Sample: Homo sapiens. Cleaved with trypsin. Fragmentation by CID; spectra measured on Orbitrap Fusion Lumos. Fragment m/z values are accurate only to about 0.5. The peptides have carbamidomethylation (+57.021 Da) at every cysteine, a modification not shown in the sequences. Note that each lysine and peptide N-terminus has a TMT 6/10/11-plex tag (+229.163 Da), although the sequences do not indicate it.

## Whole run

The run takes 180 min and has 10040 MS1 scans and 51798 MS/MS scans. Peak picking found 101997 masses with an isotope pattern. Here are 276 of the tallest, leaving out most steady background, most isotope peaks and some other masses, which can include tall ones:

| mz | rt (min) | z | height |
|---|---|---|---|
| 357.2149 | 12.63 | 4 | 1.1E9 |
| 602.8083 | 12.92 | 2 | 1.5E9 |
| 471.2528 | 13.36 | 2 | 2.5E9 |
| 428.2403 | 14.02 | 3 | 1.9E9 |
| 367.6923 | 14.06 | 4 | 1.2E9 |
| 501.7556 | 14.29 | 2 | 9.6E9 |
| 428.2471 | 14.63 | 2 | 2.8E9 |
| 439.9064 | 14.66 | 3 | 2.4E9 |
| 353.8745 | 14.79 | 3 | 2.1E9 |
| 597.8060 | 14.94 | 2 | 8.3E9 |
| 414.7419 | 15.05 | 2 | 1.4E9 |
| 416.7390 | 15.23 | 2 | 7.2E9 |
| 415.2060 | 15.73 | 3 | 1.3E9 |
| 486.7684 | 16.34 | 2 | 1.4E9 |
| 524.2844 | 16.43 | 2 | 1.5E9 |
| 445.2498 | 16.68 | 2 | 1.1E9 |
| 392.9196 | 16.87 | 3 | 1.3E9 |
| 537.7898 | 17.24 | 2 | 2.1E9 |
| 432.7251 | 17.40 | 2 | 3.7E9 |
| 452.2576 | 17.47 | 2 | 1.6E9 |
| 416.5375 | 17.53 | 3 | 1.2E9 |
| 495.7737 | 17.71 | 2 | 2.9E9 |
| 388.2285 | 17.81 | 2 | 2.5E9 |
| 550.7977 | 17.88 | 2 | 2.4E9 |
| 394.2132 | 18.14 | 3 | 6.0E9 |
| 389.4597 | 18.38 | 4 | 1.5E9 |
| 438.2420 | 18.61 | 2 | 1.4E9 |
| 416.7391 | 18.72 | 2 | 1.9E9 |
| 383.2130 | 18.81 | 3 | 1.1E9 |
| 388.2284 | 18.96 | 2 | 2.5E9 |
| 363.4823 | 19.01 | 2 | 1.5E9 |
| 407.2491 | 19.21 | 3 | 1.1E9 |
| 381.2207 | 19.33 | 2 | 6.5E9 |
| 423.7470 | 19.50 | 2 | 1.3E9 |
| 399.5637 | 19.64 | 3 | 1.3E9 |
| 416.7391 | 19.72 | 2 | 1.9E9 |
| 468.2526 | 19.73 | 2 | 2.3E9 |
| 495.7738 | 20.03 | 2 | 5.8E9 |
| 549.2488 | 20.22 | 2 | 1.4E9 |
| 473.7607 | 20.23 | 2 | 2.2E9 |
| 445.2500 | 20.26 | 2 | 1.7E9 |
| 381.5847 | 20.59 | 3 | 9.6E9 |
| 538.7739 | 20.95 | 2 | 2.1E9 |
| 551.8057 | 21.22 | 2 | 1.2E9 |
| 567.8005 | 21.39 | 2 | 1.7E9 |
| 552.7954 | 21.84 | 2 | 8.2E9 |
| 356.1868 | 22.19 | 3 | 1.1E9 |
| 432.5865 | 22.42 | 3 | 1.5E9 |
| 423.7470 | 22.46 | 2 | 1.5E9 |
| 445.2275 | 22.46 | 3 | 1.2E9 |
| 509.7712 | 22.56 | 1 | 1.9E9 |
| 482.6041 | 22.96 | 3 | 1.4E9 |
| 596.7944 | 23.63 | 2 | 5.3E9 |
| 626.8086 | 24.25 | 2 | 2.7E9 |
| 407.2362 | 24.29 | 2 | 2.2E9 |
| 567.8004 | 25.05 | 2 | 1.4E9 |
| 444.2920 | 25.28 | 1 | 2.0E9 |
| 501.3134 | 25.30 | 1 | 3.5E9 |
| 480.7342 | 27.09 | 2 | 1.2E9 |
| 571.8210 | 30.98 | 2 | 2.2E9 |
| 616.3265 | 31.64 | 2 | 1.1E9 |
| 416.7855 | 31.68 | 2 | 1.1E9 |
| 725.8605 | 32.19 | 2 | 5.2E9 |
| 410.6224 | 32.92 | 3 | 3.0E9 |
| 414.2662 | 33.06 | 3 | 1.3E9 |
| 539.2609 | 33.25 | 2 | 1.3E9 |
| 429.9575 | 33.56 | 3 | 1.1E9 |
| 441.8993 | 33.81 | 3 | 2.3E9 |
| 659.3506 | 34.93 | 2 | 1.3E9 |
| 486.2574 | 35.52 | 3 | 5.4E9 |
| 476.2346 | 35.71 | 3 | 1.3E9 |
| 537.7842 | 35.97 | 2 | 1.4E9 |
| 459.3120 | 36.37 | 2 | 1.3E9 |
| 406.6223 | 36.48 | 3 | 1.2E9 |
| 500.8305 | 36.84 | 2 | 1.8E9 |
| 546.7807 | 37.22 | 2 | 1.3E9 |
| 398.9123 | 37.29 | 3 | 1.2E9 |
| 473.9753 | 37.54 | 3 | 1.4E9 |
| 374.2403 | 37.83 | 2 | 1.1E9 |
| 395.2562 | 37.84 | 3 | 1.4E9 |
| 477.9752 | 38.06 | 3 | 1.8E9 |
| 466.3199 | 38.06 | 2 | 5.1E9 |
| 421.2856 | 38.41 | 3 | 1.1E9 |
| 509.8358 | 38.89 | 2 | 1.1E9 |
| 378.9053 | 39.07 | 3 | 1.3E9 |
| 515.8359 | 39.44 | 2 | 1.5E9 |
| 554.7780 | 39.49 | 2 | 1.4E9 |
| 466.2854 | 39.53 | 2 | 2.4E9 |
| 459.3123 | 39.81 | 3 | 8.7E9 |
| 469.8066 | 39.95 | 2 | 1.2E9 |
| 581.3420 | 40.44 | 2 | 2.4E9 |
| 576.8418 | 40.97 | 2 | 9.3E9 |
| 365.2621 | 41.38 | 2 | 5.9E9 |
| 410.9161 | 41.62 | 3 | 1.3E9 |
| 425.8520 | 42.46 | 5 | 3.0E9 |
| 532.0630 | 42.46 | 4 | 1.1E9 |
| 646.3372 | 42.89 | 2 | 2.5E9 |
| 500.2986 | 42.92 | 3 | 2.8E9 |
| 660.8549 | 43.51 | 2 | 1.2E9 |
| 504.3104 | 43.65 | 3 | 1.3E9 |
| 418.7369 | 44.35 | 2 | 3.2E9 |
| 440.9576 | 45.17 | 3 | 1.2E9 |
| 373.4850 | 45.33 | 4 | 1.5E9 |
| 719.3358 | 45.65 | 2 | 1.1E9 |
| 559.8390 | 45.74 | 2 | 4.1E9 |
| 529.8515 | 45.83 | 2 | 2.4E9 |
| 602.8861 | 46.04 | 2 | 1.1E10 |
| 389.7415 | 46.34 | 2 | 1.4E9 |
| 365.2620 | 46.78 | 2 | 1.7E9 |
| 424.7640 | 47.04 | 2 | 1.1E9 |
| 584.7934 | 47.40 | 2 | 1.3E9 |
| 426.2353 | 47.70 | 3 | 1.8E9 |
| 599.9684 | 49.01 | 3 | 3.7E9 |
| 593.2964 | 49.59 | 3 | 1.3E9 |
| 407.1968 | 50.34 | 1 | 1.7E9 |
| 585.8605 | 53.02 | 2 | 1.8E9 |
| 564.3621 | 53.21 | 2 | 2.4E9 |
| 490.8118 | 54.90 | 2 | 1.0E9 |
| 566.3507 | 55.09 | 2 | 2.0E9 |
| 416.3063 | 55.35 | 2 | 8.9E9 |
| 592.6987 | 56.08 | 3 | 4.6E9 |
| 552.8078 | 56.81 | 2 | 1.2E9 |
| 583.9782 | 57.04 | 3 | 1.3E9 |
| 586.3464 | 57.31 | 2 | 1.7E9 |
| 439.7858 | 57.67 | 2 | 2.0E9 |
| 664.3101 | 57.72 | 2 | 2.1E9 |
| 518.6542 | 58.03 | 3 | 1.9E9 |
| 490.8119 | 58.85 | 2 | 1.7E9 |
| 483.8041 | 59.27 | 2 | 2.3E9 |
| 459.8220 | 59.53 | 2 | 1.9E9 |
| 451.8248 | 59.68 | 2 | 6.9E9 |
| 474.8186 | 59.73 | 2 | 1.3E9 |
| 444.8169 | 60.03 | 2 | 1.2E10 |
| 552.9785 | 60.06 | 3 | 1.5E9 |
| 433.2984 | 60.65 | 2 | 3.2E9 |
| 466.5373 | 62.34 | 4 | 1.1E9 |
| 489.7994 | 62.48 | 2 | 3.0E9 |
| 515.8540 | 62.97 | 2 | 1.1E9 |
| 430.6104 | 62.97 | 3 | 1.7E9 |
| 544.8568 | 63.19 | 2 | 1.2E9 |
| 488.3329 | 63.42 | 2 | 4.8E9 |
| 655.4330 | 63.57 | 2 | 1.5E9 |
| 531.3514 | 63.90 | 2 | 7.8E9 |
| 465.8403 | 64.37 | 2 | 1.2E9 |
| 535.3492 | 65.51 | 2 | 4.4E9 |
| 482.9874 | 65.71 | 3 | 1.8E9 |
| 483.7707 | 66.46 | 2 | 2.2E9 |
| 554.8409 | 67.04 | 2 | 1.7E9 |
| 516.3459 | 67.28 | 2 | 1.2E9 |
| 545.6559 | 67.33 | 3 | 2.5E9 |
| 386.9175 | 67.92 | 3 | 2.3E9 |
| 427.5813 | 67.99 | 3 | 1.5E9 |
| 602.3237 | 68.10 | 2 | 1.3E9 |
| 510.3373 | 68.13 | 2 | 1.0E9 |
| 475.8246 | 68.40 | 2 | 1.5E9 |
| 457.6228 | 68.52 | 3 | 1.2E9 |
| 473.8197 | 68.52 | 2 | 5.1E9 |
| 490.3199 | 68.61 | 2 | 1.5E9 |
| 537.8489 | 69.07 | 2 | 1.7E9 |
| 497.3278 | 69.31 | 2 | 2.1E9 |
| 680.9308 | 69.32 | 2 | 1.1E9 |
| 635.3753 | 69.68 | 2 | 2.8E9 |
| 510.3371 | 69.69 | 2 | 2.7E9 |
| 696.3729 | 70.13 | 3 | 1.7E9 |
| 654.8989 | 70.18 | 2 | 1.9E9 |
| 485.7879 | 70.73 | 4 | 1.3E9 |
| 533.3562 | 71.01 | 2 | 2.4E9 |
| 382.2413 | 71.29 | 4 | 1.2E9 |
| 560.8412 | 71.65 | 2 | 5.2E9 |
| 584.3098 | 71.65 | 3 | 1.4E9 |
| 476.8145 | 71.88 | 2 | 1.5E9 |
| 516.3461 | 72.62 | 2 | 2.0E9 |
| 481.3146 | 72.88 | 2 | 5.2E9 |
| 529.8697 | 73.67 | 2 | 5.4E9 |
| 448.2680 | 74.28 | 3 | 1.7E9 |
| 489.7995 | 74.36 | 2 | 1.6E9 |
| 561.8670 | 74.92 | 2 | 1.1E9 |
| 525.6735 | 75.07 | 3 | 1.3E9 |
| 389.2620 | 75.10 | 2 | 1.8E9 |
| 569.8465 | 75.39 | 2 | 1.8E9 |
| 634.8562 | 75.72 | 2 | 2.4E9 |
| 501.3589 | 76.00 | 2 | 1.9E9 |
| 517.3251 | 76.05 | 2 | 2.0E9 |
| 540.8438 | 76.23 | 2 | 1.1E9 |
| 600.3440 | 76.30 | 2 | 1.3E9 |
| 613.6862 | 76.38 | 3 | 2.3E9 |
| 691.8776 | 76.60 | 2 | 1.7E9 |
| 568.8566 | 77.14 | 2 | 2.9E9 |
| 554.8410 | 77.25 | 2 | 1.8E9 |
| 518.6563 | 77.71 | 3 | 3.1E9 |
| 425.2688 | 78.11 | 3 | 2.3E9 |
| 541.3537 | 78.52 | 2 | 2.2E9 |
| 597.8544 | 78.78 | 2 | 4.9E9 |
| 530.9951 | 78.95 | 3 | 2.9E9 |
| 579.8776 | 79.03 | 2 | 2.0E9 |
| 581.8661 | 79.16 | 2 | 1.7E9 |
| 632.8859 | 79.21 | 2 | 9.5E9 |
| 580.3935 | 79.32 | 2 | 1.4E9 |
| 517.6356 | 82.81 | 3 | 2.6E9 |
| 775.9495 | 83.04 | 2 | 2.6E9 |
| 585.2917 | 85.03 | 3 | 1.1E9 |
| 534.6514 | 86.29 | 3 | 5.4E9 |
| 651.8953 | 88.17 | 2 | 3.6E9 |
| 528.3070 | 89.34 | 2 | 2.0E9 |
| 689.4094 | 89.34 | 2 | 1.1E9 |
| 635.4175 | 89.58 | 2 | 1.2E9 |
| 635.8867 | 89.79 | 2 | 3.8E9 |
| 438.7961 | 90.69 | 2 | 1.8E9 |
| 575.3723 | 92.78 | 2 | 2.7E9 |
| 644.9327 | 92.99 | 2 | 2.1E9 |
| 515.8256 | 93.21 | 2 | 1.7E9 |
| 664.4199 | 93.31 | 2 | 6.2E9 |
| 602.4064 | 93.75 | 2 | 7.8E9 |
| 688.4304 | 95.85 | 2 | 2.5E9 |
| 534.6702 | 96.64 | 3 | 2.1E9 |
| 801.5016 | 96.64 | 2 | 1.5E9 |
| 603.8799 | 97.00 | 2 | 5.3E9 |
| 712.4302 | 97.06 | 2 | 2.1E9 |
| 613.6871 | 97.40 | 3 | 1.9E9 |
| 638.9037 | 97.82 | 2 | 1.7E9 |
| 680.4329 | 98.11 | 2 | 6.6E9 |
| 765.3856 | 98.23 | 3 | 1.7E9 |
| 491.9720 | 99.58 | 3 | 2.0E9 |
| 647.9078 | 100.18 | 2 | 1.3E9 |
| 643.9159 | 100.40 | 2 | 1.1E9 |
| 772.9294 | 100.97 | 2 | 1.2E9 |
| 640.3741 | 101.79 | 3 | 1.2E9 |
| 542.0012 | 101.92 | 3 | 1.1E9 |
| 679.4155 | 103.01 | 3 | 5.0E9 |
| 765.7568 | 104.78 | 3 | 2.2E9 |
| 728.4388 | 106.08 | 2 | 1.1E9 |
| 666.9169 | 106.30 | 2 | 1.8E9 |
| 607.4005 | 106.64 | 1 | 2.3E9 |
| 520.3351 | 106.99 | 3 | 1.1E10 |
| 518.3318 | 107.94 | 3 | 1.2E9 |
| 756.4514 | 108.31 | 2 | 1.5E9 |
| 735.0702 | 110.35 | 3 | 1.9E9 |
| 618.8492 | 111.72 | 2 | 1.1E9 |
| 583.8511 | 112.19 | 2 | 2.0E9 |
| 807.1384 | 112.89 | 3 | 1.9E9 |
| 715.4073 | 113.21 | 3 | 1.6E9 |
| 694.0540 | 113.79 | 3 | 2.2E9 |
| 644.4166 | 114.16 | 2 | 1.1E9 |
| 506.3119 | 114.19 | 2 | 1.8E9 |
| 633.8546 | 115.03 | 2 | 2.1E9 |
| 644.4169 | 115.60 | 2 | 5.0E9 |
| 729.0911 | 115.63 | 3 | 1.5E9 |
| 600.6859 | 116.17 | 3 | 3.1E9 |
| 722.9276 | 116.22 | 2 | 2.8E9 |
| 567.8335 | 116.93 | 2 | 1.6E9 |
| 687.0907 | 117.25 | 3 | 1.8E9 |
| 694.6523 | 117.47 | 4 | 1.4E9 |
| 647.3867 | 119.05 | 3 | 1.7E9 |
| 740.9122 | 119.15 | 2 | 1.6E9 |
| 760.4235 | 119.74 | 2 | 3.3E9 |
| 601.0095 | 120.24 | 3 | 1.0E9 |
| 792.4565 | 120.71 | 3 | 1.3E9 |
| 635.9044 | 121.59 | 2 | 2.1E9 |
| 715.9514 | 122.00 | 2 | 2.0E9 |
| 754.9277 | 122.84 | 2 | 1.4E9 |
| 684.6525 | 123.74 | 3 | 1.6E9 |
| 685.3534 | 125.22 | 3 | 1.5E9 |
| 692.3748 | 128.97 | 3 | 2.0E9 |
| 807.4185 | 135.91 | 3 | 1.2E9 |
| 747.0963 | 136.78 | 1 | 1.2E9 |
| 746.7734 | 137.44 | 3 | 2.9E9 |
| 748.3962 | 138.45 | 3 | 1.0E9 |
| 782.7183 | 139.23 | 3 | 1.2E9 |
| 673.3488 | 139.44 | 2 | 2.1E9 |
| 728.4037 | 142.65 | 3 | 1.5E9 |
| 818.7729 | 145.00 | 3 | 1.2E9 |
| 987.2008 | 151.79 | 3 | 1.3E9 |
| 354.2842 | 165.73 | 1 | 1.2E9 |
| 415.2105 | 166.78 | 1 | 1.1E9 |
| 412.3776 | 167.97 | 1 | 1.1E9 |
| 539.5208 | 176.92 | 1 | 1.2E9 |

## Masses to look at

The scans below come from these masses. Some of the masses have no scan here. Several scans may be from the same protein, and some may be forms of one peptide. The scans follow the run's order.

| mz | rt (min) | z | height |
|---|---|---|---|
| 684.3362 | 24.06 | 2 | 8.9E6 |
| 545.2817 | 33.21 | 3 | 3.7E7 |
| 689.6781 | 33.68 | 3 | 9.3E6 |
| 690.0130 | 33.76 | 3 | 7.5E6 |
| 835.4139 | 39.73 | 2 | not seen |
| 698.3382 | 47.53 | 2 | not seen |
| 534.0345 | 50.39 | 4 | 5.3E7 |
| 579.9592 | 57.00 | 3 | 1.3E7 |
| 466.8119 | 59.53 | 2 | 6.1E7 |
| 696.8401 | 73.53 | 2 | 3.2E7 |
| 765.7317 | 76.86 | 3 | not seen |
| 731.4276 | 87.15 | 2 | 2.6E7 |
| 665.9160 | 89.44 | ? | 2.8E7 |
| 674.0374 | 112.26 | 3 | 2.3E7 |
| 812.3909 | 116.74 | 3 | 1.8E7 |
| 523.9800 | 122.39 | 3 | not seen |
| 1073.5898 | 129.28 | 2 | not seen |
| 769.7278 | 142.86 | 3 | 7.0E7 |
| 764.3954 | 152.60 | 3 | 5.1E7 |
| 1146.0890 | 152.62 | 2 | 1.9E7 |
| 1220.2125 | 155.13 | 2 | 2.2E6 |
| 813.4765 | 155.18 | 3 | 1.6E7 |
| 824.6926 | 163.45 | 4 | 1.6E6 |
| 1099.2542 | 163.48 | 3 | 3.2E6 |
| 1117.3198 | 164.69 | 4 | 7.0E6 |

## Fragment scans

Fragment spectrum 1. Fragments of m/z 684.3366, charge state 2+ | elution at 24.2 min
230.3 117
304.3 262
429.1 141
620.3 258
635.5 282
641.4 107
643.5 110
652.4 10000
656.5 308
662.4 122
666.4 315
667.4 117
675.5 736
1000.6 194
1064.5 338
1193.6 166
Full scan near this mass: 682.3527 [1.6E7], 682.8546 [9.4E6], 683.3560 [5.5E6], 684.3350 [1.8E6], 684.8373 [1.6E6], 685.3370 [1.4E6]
Interpreted peaks:
304.3  y(2)
675.5  parent-H2O 2+
1064.5  b(7)
1193.6  b(8)
Match: ESQM(ox)TIEER
Match confidence: highly likely
Source protein: Supervillin (SVIL, O95425)

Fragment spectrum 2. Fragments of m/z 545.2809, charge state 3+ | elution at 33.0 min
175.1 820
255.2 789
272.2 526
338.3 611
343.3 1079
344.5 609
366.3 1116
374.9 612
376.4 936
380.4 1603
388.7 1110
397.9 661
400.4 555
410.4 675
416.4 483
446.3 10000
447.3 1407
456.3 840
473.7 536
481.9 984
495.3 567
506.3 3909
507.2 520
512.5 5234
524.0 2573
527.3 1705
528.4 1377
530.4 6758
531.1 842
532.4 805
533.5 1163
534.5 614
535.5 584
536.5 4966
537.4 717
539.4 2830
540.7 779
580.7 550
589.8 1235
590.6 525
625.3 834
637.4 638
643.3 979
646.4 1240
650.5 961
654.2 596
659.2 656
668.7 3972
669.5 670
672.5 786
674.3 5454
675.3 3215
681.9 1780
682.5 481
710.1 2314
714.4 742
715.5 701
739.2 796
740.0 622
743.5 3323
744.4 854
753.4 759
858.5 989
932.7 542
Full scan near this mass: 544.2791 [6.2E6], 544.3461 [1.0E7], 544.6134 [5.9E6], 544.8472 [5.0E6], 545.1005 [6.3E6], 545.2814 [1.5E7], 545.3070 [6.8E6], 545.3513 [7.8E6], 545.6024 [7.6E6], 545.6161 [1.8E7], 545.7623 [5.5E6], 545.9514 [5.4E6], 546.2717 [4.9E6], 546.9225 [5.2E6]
Interpreted peaks:
175.1  y(1)
255.2  y(2)-NH3
343.3  y(3)
388.7  b(5) 2+
446.3  b(6) 2+
456.3  y(4)
481.9  b(7) 2+
532.4  a(3)
539.4  parent-H2O 3+
589.8  b(9) 2+
646.4  b(10) 2+
672.5  y(6)
681.9  b(11) 2+
743.5  y(7)
744.4  y(7) 13C
858.5  y(8)
Match: RSSSEDAESLAPR
Match confidence: almost certain
Source protein: La-related protein 7 (LARP7, Q4G0J3)

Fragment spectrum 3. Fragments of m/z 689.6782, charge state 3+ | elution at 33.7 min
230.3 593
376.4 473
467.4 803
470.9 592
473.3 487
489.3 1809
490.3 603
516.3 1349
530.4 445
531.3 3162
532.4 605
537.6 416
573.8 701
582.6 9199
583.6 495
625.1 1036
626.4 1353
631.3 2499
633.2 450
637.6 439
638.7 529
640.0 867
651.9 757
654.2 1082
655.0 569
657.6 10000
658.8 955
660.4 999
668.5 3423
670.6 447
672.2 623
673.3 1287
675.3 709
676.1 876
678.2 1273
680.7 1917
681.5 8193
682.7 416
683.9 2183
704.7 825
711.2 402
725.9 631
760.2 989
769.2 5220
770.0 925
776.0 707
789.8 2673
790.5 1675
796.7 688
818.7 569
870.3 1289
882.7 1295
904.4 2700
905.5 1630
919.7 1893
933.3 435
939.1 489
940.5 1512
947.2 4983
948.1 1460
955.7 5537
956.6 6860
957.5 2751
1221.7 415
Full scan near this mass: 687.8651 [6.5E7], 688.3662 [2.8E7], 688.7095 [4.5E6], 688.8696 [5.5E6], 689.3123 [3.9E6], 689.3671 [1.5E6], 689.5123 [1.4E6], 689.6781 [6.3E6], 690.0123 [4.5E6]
Interpreted peaks:
489.3  y(4)
490.3  y(4) 13C
531.3  b(3)
532.4  b(3) 13C
582.6  y(8) 2+
640.0  y(9) 2+
660.4  b(4)
673.3  b(8)-NH3 2+ or b(8)-H2O 2+
683.9  parent-H2O 3+
704.7  y(10) 2+
769.2  y(11) 2+
789.8  b(10) 2+
818.7  b(11) 2+
870.3  y(13) 2+
882.7  b(12) 2+
904.4  b(6)
905.5  b(6) 13C
947.2  b(13) 2+
Match: VSDEEDKTSEGQER
Match confidence: almost certain
Source protein: Centromere protein C (CENPC, Q03188)

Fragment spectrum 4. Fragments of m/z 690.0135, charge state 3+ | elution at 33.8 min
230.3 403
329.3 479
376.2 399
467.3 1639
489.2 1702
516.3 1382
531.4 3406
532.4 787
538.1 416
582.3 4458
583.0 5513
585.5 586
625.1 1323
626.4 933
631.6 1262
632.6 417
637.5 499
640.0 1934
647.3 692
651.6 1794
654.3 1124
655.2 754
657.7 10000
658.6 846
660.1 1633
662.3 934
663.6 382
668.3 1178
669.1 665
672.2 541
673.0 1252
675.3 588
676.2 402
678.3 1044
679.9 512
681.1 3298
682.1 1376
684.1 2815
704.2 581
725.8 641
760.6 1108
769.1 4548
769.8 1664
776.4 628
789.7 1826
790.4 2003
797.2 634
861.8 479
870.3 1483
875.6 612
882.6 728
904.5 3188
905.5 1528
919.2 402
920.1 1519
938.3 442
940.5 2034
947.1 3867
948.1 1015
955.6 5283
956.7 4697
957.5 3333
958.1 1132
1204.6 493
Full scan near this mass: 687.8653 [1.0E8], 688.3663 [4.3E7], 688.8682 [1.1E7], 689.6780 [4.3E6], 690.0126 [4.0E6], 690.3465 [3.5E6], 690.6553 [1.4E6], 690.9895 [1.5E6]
Interpreted peaks:
329.3  b(1)
489.2  y(4)
531.4  b(3)
532.4  b(3) 13C
582.3  y(8) 2+
631.6  b(7) 2+
640.0  y(9) 2+
673.0  b(8)-H2O 2+
684.1  parent-H2O 3+
769.1  y(11) 2+
790.4  b(10) 2+
870.3  y(13) 2+
882.6  b(12) 2+
904.5  b(6)
905.5  b(6) 13C
947.1  b(13) 2+
Match: VSDEEDKTSEGQER isolated at M+1
Match confidence: almost certain
Source protein: Centromere protein C (CENPC, Q03188)

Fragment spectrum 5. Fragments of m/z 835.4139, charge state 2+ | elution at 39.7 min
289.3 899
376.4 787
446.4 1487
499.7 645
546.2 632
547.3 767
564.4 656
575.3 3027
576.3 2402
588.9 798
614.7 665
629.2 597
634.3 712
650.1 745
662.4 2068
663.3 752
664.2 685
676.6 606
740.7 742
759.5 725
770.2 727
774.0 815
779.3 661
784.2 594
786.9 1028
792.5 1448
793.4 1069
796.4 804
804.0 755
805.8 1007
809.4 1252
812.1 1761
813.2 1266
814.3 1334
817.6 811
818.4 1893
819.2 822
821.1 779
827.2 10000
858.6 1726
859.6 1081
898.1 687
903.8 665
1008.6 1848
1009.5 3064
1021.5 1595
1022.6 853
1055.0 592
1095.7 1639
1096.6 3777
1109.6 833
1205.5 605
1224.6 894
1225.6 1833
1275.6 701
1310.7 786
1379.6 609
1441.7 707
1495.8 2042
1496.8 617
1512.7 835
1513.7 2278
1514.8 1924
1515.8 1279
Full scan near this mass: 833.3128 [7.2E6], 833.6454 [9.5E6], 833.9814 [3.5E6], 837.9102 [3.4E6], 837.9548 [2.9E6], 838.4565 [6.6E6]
Interpreted peaks:
289.3  a(1)
446.4  b(2)
547.3  a(3)
575.3  b(3)
634.3  a(4)
662.4  b(4)
663.3  b(4) 13C
759.5  b(5)
858.6  b(6)
859.6  b(6) 13C
1008.6  y(9)
1021.5  b(7)
1022.6  b(7) 13C
1095.7  y(10)
1205.5  b(9)-NH3
1224.6  y(11)
1379.6  b(11)-NH3
1495.8  b(12)
1496.8  b(12) 13C
Match: SEESPVYSNSSVR
Match confidence: almost certain
Source protein: Centromere protein C (CENPC, Q03188)

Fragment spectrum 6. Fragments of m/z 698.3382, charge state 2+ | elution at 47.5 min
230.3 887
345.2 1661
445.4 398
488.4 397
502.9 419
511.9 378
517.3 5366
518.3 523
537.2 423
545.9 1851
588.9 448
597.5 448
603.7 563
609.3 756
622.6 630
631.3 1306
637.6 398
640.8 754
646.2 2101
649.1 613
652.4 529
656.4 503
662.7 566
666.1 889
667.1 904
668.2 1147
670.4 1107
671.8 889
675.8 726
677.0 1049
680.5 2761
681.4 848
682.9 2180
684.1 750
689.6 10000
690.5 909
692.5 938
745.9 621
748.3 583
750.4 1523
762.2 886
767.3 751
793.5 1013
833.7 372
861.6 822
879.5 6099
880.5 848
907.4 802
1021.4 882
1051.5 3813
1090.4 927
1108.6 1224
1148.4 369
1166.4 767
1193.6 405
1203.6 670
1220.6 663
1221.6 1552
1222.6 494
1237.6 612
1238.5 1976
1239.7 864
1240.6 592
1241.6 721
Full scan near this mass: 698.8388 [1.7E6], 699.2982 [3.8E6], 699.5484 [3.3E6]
Interpreted peaks:
345.2  b(1)
517.3  b(3)
518.3  b(3) 13C
646.2  b(4)
689.6  parent-H2O 2+
750.4  y(6)
793.5  b(5)
879.5  y(7)
880.5  y(7) 13C
907.4  b(6)
1021.4  b(7)
1051.5  y(9)
1090.4  b(8)-H2O
1108.6  b(8)
1193.6  a(9)
1203.6  b(9)-H2O
1221.6  b(9)
1222.6  b(9) 13C
Match: DGDEFNNSIR
Match confidence: almost certain
Source protein: Dedicator of cytokinesis protein 5 (DOCK5, Q9H7D0)

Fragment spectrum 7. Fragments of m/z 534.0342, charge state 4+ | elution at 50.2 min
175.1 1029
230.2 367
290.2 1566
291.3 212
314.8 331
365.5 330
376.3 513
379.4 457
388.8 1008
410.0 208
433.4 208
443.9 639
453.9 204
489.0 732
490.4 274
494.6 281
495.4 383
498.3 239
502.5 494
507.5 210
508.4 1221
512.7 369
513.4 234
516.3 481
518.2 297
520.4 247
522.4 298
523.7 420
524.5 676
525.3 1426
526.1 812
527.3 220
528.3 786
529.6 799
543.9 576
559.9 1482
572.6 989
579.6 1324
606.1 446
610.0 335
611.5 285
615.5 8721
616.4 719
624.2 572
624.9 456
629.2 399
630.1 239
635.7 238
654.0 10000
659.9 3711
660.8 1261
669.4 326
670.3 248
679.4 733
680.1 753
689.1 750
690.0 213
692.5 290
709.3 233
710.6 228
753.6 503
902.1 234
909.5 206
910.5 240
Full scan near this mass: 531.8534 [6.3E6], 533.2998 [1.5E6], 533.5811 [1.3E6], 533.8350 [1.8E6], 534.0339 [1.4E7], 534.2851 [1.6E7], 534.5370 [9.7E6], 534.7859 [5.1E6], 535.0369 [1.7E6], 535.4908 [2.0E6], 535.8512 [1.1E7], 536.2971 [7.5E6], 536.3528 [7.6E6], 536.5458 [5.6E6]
Interpreted peaks:
175.1  y(1)
290.2  y(2)
388.8  y(4) 2+
508.4  b(6) 2+
559.9  y(8) 2+
572.6  b(11) 3+
579.6  b(8) 2+
654.0  b(13) 3+
Match: RLEEEEAAAEKEDR
Match confidence: almost certain
Source protein: 28S rRNA (uridine-N(3))-methyltransferase (SPOUT1, Q5T280)

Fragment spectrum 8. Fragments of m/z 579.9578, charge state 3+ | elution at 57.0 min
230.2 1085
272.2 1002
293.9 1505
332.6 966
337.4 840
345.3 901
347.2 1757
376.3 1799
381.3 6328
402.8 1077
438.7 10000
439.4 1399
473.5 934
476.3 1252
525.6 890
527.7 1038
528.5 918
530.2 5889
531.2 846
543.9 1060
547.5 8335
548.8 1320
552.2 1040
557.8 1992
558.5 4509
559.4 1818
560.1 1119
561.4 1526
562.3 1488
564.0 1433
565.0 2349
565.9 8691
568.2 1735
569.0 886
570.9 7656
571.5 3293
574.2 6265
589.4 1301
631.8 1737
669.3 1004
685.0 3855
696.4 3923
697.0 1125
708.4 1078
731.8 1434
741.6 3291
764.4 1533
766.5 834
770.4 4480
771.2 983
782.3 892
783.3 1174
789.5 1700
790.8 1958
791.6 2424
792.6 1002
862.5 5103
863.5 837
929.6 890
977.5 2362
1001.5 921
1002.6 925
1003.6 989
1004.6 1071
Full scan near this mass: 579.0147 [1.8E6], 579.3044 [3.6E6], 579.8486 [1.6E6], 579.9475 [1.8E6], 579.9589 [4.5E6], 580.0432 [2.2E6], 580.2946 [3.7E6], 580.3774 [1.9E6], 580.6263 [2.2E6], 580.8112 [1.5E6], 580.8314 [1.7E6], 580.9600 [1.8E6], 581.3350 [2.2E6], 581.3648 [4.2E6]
Interpreted peaks:
347.2  y(3)
381.3  b(4) 2+
438.7  b(5) 2+
476.3  y(4)
574.2  parent-H2O 3+
589.4  y(5)
631.8  b(9) 2+
696.4  b(10) 2+
731.8  b(11) 2+
862.5  y(8)
863.5  y(8) 13C
977.5  y(9)
Match: ERMDDSSVLEATR
Match confidence: almost certain
Source protein: Isoform 1 of PALM2-AKAP2 fusion protein (PALM2AKAP2, Q9Y2D5-3) (or a close relative)

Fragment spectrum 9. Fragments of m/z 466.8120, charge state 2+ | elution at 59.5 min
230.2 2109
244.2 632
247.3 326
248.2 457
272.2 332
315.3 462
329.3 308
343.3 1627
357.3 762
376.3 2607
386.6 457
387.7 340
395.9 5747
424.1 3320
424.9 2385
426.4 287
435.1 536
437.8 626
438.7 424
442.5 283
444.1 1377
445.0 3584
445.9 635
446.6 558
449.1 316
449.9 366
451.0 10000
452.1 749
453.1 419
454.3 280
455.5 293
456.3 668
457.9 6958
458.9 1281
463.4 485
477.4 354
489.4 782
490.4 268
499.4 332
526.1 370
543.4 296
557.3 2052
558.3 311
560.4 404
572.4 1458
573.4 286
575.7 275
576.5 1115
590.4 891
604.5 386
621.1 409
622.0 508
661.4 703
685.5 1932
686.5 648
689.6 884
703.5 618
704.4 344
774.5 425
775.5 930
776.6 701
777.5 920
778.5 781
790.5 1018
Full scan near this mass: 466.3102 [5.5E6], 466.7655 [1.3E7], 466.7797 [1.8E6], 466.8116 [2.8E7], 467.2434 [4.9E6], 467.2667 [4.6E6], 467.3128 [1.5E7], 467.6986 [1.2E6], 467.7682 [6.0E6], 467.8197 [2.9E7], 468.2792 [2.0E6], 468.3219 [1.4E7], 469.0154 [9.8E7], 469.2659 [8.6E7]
Interpreted peaks: none made
Match: no peptide assigned

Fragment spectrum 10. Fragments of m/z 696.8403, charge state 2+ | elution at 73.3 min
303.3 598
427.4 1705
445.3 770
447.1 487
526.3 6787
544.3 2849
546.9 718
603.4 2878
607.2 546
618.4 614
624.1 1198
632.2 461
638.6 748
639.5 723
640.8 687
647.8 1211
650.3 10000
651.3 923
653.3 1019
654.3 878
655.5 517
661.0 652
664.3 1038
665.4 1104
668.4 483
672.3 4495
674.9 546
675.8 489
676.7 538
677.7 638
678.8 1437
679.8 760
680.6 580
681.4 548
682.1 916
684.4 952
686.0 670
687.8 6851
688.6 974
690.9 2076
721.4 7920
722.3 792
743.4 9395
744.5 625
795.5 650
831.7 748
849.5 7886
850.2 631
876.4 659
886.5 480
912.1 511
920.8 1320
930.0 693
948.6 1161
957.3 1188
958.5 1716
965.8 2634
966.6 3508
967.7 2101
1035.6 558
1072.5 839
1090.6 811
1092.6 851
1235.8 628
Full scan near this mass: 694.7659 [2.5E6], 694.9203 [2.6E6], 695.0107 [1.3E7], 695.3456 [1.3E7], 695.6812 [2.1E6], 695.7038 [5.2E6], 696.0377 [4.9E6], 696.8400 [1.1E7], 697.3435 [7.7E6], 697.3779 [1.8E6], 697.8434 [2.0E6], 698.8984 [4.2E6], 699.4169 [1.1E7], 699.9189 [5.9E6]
Interpreted peaks: none made
Match: no peptide assigned

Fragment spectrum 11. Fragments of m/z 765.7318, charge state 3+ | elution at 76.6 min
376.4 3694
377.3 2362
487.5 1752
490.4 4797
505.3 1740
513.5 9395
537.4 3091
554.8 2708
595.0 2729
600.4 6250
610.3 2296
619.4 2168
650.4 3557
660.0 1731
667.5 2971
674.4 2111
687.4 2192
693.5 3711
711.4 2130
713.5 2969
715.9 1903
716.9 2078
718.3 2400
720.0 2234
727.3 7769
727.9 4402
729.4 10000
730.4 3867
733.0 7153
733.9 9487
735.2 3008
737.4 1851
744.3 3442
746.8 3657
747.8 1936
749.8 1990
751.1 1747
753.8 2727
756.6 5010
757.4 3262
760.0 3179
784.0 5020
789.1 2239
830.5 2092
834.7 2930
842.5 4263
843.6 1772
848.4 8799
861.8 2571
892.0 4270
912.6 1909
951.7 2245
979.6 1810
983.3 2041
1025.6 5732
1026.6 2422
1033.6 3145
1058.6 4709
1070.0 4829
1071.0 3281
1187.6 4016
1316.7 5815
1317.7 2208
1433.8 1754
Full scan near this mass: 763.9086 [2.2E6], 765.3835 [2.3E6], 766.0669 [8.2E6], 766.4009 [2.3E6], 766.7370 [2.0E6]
Interpreted peaks:
376.4  y(1)
490.4  y(6) 2+
513.5  y(2)
554.8  y(7) 2+
600.4  y(3)
619.4  y(8) 2+
674.4  a(4)
711.4  y(4)-H2O
727.3  b(10) 2+
729.4  y(4)
730.4  y(4) 13C
760.0  parent-H2O 3+
784.0  b(11) 2+
830.5  b(5)
842.5  y(5)
843.6  y(5) 13C
848.4  b(12) 2+
892.0  b(13) 2+
951.7  b(14)-H2O 2+
979.6  y(6)
983.3  y(14) 2+
1058.6  b(7)
1187.6  b(8)
1316.7  b(9)
1317.7  b(9) 13C
Match: TIEEQLDEEHLESHK
Match confidence: almost certain
Source protein: Isoform 1 of PALM2-AKAP2 fusion protein (PALM2AKAP2, Q9Y2D5-3) (or a close relative)

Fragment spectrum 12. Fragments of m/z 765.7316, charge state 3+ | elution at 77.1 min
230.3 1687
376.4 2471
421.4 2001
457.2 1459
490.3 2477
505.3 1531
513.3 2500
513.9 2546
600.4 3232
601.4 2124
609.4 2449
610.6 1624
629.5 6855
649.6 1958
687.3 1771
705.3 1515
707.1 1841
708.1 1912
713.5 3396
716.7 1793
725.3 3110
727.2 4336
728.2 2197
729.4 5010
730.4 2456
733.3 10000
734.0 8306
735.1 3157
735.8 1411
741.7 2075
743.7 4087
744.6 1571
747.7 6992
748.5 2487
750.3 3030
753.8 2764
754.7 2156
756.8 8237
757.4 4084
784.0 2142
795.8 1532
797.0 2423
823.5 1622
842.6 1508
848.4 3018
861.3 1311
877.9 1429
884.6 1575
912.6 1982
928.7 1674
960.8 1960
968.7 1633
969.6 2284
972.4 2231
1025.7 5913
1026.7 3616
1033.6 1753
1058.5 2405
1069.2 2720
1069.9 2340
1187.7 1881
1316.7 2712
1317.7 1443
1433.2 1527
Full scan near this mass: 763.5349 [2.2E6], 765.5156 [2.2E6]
The same precursor as scan 11. Shared peaks include that scan's b(11) 2+, b(12) 2+, y(1), y(2), y(3), y(4), y(5) and y(6) 2+.
Interpreted peaks:
376.4  y(1)
490.3  y(6) 2+
513.3  y(2)
600.4  y(3)
727.2  b(10) 2+
729.4  y(4)
730.4  y(4) 13C
733.3  y(10) 2+
784.0  b(11) 2+
842.6  y(5)
848.4  b(12) 2+
960.8  b(14) 2+
1058.5  b(7)
1187.7  b(8)
1316.7  b(9)
1317.7  b(9) 13C
Match: TIEEQLDEEHLESHK
Match confidence: almost certain
Source protein: Isoform 1 of PALM2-AKAP2 fusion protein (PALM2AKAP2, Q9Y2D5-3) (or a close relative)

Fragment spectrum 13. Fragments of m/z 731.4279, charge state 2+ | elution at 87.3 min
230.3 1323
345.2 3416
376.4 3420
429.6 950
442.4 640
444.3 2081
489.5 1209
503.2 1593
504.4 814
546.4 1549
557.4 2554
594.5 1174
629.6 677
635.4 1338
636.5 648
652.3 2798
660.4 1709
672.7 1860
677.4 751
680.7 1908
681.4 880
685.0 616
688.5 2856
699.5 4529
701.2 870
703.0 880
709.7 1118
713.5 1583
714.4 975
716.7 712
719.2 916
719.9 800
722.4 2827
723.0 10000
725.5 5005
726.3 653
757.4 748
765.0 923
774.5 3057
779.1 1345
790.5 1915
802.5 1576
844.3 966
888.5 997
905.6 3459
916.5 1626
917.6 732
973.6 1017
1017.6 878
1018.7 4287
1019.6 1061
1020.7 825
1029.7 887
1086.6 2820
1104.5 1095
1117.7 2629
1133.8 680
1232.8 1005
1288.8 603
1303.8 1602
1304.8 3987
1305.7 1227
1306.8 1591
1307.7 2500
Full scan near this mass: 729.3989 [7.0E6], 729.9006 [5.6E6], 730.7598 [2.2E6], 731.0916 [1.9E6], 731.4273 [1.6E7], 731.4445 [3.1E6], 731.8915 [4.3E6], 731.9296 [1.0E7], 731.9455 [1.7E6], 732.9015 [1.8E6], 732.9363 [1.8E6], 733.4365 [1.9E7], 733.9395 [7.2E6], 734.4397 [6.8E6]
Interpreted peaks:
345.2  b(1)
376.4  y(1)
444.3  b(2)
489.5  y(2)
546.4  y(3)
557.4  b(3)
660.4  y(4)
688.5  b(4)
722.4  parent-H2O 2+
757.4  y(5)-NH3
774.5  y(5)
802.5  b(5)
888.5  y(6)-NH3 or a(6)
905.6  y(6)
916.5  b(6)
917.6  b(6) 13C
973.6  b(7)
1018.7  y(7)
1019.6  y(7) 13C
1086.6  b(8)
1117.7  y(8)
Match: DVLMNNGLK
Match confidence: almost certain
Source protein: Ras-related protein Rab-38 (RAB38, P57729)

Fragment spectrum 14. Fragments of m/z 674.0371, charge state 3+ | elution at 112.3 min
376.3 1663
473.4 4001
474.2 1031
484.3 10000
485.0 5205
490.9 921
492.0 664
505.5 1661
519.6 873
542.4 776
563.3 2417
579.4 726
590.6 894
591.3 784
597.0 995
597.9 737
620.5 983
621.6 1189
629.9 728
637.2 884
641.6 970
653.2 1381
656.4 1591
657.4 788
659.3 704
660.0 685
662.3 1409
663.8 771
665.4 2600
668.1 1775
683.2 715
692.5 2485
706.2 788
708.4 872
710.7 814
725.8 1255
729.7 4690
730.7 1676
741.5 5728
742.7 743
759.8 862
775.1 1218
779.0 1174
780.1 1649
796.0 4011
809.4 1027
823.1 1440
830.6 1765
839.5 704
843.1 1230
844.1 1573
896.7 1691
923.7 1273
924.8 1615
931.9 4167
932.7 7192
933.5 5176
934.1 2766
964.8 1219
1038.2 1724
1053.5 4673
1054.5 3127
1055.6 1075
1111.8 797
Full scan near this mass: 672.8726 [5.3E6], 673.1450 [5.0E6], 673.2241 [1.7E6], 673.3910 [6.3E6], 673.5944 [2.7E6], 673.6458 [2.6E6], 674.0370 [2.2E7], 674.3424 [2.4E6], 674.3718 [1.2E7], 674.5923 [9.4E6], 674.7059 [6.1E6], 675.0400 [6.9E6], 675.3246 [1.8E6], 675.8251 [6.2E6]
Interpreted peaks:
376.3  y(1)
484.3  y(4) 2+
563.3  b(3)
591.3  y(6) 2+
665.4  y(7) 2+
692.5  b(4)
729.7  y(8) 2+
823.1  b(10) 2+
830.6  y(10) 2+
839.5  b(5)
1053.5  b(7)
1054.5  b(7) 13C
Match: MSDEFVDSFKK
Match confidence: highly likely
Source protein: Bcl2-associated agonist of cell death (BAD, Q92934)

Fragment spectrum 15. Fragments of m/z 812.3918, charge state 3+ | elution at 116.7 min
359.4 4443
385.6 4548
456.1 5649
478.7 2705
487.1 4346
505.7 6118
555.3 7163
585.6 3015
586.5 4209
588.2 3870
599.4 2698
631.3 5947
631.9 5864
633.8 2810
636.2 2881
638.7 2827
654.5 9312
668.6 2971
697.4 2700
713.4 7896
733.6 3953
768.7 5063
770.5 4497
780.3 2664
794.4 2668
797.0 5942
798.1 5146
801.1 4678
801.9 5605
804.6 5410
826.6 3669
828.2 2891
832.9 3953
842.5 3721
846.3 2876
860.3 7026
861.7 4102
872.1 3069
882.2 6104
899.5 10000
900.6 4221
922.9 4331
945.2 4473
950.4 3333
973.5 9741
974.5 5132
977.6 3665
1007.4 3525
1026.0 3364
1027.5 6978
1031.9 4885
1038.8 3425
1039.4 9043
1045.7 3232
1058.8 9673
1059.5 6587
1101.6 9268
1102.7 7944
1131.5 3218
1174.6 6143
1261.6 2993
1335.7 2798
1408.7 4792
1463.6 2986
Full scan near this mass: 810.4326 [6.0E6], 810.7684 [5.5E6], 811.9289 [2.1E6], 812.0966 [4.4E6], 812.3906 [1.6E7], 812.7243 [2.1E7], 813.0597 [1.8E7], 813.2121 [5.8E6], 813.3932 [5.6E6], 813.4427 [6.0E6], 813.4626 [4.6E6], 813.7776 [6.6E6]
Interpreted peaks:
359.4  b(1)
456.1  y(4) or b(2)
555.3  y(5)
588.2  y(11) 2+
654.5  y(6)
713.4  b(4)
842.5  y(8)
899.5  y(9)
900.6  y(9) 13C
973.5  b(6)
974.5  b(6) 13C
1027.5  y(10)
1039.4  y(18) 2+
1059.5  b(16) 2+
1101.6  b(7)
1131.5  b(18) 2+
1174.6  y(11)
1261.6  b(8)
1408.7  b(9)
Match: EPPCFLQCFQGGMVVHSGR
Match confidence: almost certain
Source protein: Supervillin (SVIL, O95425)

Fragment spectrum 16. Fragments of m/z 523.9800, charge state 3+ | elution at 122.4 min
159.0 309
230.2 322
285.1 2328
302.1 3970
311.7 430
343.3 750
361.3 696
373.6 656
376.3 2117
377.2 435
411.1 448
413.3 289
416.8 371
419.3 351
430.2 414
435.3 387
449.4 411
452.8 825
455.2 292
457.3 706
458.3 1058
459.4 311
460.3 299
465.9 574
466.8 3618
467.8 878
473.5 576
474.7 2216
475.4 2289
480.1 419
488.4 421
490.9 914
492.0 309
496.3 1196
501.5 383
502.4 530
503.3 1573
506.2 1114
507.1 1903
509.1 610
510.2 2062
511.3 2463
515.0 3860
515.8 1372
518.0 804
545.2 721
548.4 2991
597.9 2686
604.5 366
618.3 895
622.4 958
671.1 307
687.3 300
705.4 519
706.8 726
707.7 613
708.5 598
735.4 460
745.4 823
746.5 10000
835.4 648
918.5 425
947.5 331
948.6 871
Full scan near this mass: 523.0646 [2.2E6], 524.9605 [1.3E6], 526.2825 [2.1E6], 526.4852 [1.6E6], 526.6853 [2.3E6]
Interpreted peaks:
343.3  b(1)
376.3  y(1)
377.2  y(1) 13C
457.3  y(2)-H2O
458.3  y(2)-NH3
459.4  y(2)-NH3 13C
474.7  b(6) 2+
475.4  y(2)
518.0  parent-H2O 3+
548.4  b(7) 2+
597.9  b(8) 2+
622.4  y(3)
735.4  y(4)
835.4  b(5)
948.6  b(6)
Match: IAYEEIFVK
Match confidence: highly likely
Source protein: Tissue factor pathway inhibitor (TFPI, P10646)

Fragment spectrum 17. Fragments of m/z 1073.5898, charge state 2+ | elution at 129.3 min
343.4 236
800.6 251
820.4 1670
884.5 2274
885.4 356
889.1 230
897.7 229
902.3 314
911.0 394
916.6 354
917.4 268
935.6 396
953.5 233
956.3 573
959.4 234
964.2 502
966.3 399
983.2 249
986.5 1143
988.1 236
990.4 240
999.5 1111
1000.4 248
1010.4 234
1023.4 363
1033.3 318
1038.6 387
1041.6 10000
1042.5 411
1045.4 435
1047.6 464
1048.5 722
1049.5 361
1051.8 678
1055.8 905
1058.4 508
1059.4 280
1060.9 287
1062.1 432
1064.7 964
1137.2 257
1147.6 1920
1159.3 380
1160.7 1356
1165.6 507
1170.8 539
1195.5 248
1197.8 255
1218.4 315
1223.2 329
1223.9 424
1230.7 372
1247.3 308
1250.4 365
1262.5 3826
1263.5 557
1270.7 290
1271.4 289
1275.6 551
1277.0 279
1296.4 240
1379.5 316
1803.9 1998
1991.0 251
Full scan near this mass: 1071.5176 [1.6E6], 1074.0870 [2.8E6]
Interpreted peaks:
916.6  y(7)
986.5  b(8)
1047.6  y(8)
1064.7  parent-H2O 2+
1160.7  y(9)
1230.7  b(10)
1270.7  b(11)-NH3
1275.6  y(10)
1803.9  y(16)
Match: LPVGGFADLMGSNGPQK
Match confidence: highly likely
Source protein: E3 ubiquitin-protein ligase Itchy homolog (ITCH, Q96J02)

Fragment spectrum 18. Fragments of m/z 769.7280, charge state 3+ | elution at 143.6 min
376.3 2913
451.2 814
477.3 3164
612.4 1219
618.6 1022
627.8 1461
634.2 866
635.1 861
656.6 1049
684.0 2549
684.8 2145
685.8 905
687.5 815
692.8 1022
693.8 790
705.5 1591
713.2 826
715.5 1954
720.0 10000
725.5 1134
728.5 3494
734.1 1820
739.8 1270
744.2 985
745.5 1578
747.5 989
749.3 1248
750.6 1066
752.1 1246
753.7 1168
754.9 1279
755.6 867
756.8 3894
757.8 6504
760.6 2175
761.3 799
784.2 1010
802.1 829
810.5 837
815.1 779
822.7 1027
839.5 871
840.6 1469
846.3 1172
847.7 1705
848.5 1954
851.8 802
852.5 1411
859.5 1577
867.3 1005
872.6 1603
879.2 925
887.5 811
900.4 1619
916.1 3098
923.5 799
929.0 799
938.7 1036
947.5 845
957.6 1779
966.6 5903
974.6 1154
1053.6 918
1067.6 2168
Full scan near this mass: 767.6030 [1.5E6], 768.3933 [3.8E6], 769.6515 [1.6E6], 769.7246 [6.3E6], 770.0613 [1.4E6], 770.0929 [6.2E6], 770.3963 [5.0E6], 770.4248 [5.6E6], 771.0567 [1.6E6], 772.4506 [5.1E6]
Interpreted peaks:
451.2  y(3)
627.8  y(10) 2+
761.3  y(13)-H2O 2+
810.5  y(6)
839.5  b(6)
872.6  b(14) 2+
929.0  b(15) 2+
957.6  y(7)
1053.6  b(8)
Match: VNMPPAVDPAEFFVLM(ox)ER
Match confidence: highly likely
Source protein: Small ribosomal subunit protein mS26 (MRPS26, Q9BYN8)

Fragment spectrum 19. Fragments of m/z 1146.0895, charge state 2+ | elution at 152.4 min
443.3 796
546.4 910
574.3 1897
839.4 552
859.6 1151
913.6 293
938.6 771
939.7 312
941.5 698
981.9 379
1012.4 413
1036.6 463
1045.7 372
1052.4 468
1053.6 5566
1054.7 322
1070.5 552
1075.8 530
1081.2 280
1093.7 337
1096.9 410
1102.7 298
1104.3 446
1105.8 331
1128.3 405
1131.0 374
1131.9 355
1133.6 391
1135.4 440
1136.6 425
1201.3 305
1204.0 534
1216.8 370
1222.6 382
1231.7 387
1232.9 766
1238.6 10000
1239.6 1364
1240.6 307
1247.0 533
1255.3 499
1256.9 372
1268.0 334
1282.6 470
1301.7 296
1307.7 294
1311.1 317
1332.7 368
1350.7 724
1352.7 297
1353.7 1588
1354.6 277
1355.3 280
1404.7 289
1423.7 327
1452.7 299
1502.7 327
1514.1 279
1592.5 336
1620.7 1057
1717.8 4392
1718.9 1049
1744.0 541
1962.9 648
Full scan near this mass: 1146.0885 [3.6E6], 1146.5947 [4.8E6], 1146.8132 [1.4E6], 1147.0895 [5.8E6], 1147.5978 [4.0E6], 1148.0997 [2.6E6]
Against scan 18, the neutral mass is about 16.00 Da lighter. The peaks in common include scan 18's b(6) and b(8). Shifted by that mass: that scan's y(7) to 941.5.
Interpreted peaks:
443.3  b(2)
546.4  a(3)
574.3  b(3)
839.4  b(6)
859.6  y(15) 2+
938.6  b(7)
939.7  b(7) 13C
941.5  y(7)
1036.6  b(8)-NH3
1053.6  b(8)
1054.7  b(8) 13C
1070.5  y(8)
1133.6  b(9)-NH3
1238.6  y(10)
1239.6  y(10) 13C
1332.7  b(11)-H2O
1350.7  b(11)
1353.7  y(11)
1354.6  y(11) 13C
1452.7  y(12)
1620.7  y(14)
1717.8  y(15)
1718.9  y(15) 13C
1744.0  b(14)
1962.9  y(17)
Match: VNMPPAVDPAEFFVLMER
Match confidence: almost certain
Source protein: Small ribosomal subunit protein mS26 (MRPS26, Q9BYN8)

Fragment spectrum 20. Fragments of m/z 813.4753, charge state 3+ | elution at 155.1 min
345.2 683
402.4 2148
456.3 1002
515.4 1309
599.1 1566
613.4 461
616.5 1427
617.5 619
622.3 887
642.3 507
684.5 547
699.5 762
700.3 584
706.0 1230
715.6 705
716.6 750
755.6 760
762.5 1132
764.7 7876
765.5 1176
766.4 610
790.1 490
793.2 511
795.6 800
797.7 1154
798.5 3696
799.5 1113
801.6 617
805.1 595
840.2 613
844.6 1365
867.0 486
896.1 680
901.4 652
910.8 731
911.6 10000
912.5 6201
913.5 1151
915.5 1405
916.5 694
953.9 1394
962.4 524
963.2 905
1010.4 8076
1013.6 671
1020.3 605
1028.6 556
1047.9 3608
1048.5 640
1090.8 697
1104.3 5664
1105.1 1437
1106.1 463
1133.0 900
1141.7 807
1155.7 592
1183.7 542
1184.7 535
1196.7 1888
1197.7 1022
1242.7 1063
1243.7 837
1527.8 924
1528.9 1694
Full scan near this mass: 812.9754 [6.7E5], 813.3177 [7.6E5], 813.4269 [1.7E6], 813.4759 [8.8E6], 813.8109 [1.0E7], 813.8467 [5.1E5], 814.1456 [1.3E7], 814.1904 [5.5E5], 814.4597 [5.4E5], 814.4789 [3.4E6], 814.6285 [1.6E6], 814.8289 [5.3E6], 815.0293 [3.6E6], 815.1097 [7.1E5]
Interpreted peaks:
345.2  y(3)
402.4  y(4)
515.4  y(5)
599.1  y(12) 2+
616.5  y(6)
617.5  y(6) 13C
642.3  y(13) 2+
699.5  b(5)
706.0  b(12) 2+
715.6  y(7)
755.6  y(15)-H2O 2+
762.5  b(13) 2+
764.7  y(15) 2+
798.5  b(6) or b(14) 2+
844.6  y(8)
911.6  b(7)
912.5  b(7) 13C
915.5  y(9)
916.5  y(9) 13C
953.9  b(17)-H2O 2+
1010.4  b(18)-H2O 2+
1028.6  y(10)
1047.9  b(19) 2+
1104.3  b(20) 2+
1133.0  b(21) 2+
1155.7  b(9)
1196.7  y(12)
1197.7  y(12) 13C
1242.7  b(10)
1243.7  b(10) 13C
1527.8  y(15)
Match: VLGEAVLPFSPALAEVTLGIGR
Match confidence: almost certain
Source protein: Cell cycle checkpoint control protein RAD9A (RAD9A, Q99638)

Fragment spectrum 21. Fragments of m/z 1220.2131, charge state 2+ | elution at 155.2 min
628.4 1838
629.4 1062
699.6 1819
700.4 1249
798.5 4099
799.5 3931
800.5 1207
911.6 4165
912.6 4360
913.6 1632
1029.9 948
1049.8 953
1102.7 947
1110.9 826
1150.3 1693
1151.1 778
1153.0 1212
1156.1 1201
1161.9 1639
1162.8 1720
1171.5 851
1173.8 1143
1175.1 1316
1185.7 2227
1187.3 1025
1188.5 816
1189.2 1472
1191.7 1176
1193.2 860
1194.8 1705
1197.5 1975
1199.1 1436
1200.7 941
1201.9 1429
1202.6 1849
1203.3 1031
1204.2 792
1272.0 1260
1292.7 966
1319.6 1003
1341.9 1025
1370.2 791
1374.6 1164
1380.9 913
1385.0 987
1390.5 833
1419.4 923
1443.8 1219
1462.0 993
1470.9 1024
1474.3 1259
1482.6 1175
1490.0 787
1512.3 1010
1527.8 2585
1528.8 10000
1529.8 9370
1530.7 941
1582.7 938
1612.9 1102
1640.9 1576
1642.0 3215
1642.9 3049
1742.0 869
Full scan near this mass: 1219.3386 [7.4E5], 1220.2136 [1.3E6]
Interpreted peaks:
628.4  b(4)
798.5  b(6)
911.6  b(7)
1527.8  y(15)
1640.9  y(16)
Match: VLGEAVLPFSPALAEVTLGIGR isolated at M+1
Match confidence: about even
Source protein: Cell cycle checkpoint control protein RAD9A (RAD9A, Q99638), if the peptide is right

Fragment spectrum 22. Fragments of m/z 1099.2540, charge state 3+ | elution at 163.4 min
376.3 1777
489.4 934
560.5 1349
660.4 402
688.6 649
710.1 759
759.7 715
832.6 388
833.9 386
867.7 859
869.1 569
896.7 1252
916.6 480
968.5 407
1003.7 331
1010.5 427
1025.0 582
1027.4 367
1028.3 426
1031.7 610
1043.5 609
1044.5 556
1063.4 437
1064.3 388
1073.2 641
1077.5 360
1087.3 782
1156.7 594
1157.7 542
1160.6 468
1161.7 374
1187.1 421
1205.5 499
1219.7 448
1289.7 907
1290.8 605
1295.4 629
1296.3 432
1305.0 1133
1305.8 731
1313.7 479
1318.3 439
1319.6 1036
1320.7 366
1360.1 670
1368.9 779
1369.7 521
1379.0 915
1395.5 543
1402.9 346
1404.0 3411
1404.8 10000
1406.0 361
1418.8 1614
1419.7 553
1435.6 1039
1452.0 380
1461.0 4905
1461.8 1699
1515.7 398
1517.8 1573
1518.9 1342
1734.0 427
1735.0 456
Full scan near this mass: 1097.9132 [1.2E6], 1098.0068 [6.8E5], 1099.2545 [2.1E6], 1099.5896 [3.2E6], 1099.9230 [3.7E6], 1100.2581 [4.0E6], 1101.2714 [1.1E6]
Interpreted peaks:
376.3  y(1)
489.4  y(2)
560.5  y(3)
688.6  y(4)
759.7  b(12) 2+
832.6  y(12) 2+
867.7  b(14) 2+
896.7  b(7)
916.6  y(6)
1031.7  y(7)
1043.5  b(8)
1156.7  b(9)
1157.7  b(9) 13C
1160.6  y(8)
1161.7  y(8) 13C
1289.7  y(9)
1290.8  y(9) 13C
1305.0  b(21) 2+ or y(20)-H2O 2+
1313.7  y(20) 2+
1319.6  b(10)
1320.7  b(10) 13C
1368.9  b(22) 2+
1402.9  y(10)
1404.0  b(23) 2+
1418.8  b(11)
1419.7  b(11) 13C
1452.0  b(24)-H2O 2+
1461.0  b(24) 2+
1517.8  b(12)
1518.9  b(12) 13C
1734.0  b(14)
1735.0  b(14) 13C
Match: GAQSPLIFLYVVDTCLEEDDLQALK
Match confidence: almost certain
Source protein: Protein transport protein Sec23B (SEC23B, Q15437)

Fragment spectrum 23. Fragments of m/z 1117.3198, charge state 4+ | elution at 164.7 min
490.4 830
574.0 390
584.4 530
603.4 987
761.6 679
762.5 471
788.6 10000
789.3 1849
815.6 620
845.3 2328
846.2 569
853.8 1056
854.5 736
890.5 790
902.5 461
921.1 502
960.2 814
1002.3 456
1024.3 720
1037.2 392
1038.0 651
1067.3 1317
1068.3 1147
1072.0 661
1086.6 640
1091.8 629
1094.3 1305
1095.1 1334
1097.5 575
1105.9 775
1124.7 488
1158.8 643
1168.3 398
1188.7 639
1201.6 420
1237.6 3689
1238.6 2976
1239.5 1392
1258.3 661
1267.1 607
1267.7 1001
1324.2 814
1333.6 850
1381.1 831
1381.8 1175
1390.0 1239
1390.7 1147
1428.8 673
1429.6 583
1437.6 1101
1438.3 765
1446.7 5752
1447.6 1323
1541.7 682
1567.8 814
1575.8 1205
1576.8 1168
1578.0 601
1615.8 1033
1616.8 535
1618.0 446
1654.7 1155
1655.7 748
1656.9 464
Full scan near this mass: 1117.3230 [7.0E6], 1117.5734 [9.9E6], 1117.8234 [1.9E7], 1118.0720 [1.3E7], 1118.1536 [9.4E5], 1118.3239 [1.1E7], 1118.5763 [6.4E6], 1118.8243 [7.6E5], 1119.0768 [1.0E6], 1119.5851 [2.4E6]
Interpreted peaks:
490.4  y(2)
603.4  y(3)
761.6  y(5)
788.6  y(12) 2+
845.3  y(13) 2+
890.5  y(6)
1067.3  y(17) 2+
1086.6  y(8)-H2O
1094.3  b(18)-H2O 2+
1201.6  y(9)-NH3
1237.6  b(8)
1324.2  y(22) 2+ or b(22)-H2O 2+
1333.6  b(22) 2+
1381.1  y(23) 2+ or b(23)-H2O 2+
1390.0  b(23) 2+
1446.7  b(24) 2+
1575.8  y(12)
1576.8  y(12) 13C
1615.8  y(28) 2+ or b(27)-H2O 2+
Match: FPDFLDCLPGTNVDLGTLESEDLIPLFNDVESALNK
Match confidence: highly likely
Source protein: WW domain-containing transcription regulator protein 1 (WWTR1, Q9GZV5)

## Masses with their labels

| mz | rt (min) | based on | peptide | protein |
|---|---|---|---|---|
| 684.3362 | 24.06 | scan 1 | ESQM(ox)TIEER | SVIL |
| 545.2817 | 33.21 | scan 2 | RSSSEDAESLAPR | LARP7 |
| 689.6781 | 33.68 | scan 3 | VSDEEDKTSEGQER | CENPC |
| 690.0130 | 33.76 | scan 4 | VSDEEDKTSEGQER isolated at M+1 | CENPC |
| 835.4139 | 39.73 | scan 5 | SEESPVYSNSSVR | CENPC |
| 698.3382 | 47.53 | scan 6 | DGDEFNNSIR | DOCK5 |
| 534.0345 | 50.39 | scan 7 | RLEEEEAAAEKEDR | SPOUT1 |
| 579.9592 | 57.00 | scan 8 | ERMDDSSVLEATR | PALM2AKAP2 (or a close relative) |
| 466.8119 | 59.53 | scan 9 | no label | - |
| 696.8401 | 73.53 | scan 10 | no label | - |
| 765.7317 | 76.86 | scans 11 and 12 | TIEEQLDEEHLESHK | PALM2AKAP2 (or a close relative) |
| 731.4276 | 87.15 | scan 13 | DVLMNNGLK | RAB38 |
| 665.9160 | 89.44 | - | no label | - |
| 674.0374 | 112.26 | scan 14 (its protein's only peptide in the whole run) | MSDEFVDSFKK | BAD (rests on one peptide) |
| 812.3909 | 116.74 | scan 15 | EPPCFLQCFQGGMVVHSGR | SVIL |
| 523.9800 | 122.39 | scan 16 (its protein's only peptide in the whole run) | IAYEEIFVK | TFPI (rests on one peptide) |
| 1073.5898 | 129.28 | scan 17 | LPVGGFADLMGSNGPQK | ITCH |
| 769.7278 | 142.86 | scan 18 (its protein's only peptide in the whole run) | VNMPPAVDPAEFFVLM(ox)ER | MRPS26 (rests on one peptide) |
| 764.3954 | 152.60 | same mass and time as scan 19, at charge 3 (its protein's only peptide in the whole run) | VNMPPAVDPAEFFVLMER | MRPS26 (rests on one peptide) |
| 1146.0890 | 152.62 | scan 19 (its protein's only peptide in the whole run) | VNMPPAVDPAEFFVLMER | MRPS26 (rests on one peptide) |
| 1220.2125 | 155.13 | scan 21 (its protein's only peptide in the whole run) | VLGEAVLPFSPALAEVTLGIGR isolated at M+1 (uncertain) | RAD9A, if the peptide is right (rests on one peptide) |
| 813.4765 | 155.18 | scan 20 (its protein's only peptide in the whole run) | VLGEAVLPFSPALAEVTLGIGR | RAD9A (rests on one peptide) |
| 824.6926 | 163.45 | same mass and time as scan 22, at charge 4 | GAQSPLIFLYVVDTCLEEDDLQALK | SEC23B |
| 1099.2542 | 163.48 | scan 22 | GAQSPLIFLYVVDTCLEEDDLQALK | SEC23B |
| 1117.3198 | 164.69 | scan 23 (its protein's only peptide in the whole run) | FPDFLDCLPGTNVDLGTLESEDLIPLFNDVESALNK | WWTR1 (rests on one peptide) |

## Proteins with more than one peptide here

- Scans 1 and 15: 2 peptides of Supervillin (SVIL, O95425). These scans cover residues 1179-1187 and 1851-1869 of its 2214 residues.
- Scans 3, 4 and 5: 2 peptides of Centromere protein C (CENPC, Q03188). These scans cover residues 224-237 and 535-547 of its 943 residues.
- Scans 8, 11 and 12: 2 peptides of Isoform 1 of PALM2-AKAP2 fusion protein (PALM2AKAP2, Q9Y2D5-3). These scans cover residues 249-263 and 821-833 of its 859 residues. Each could also come from a close relative.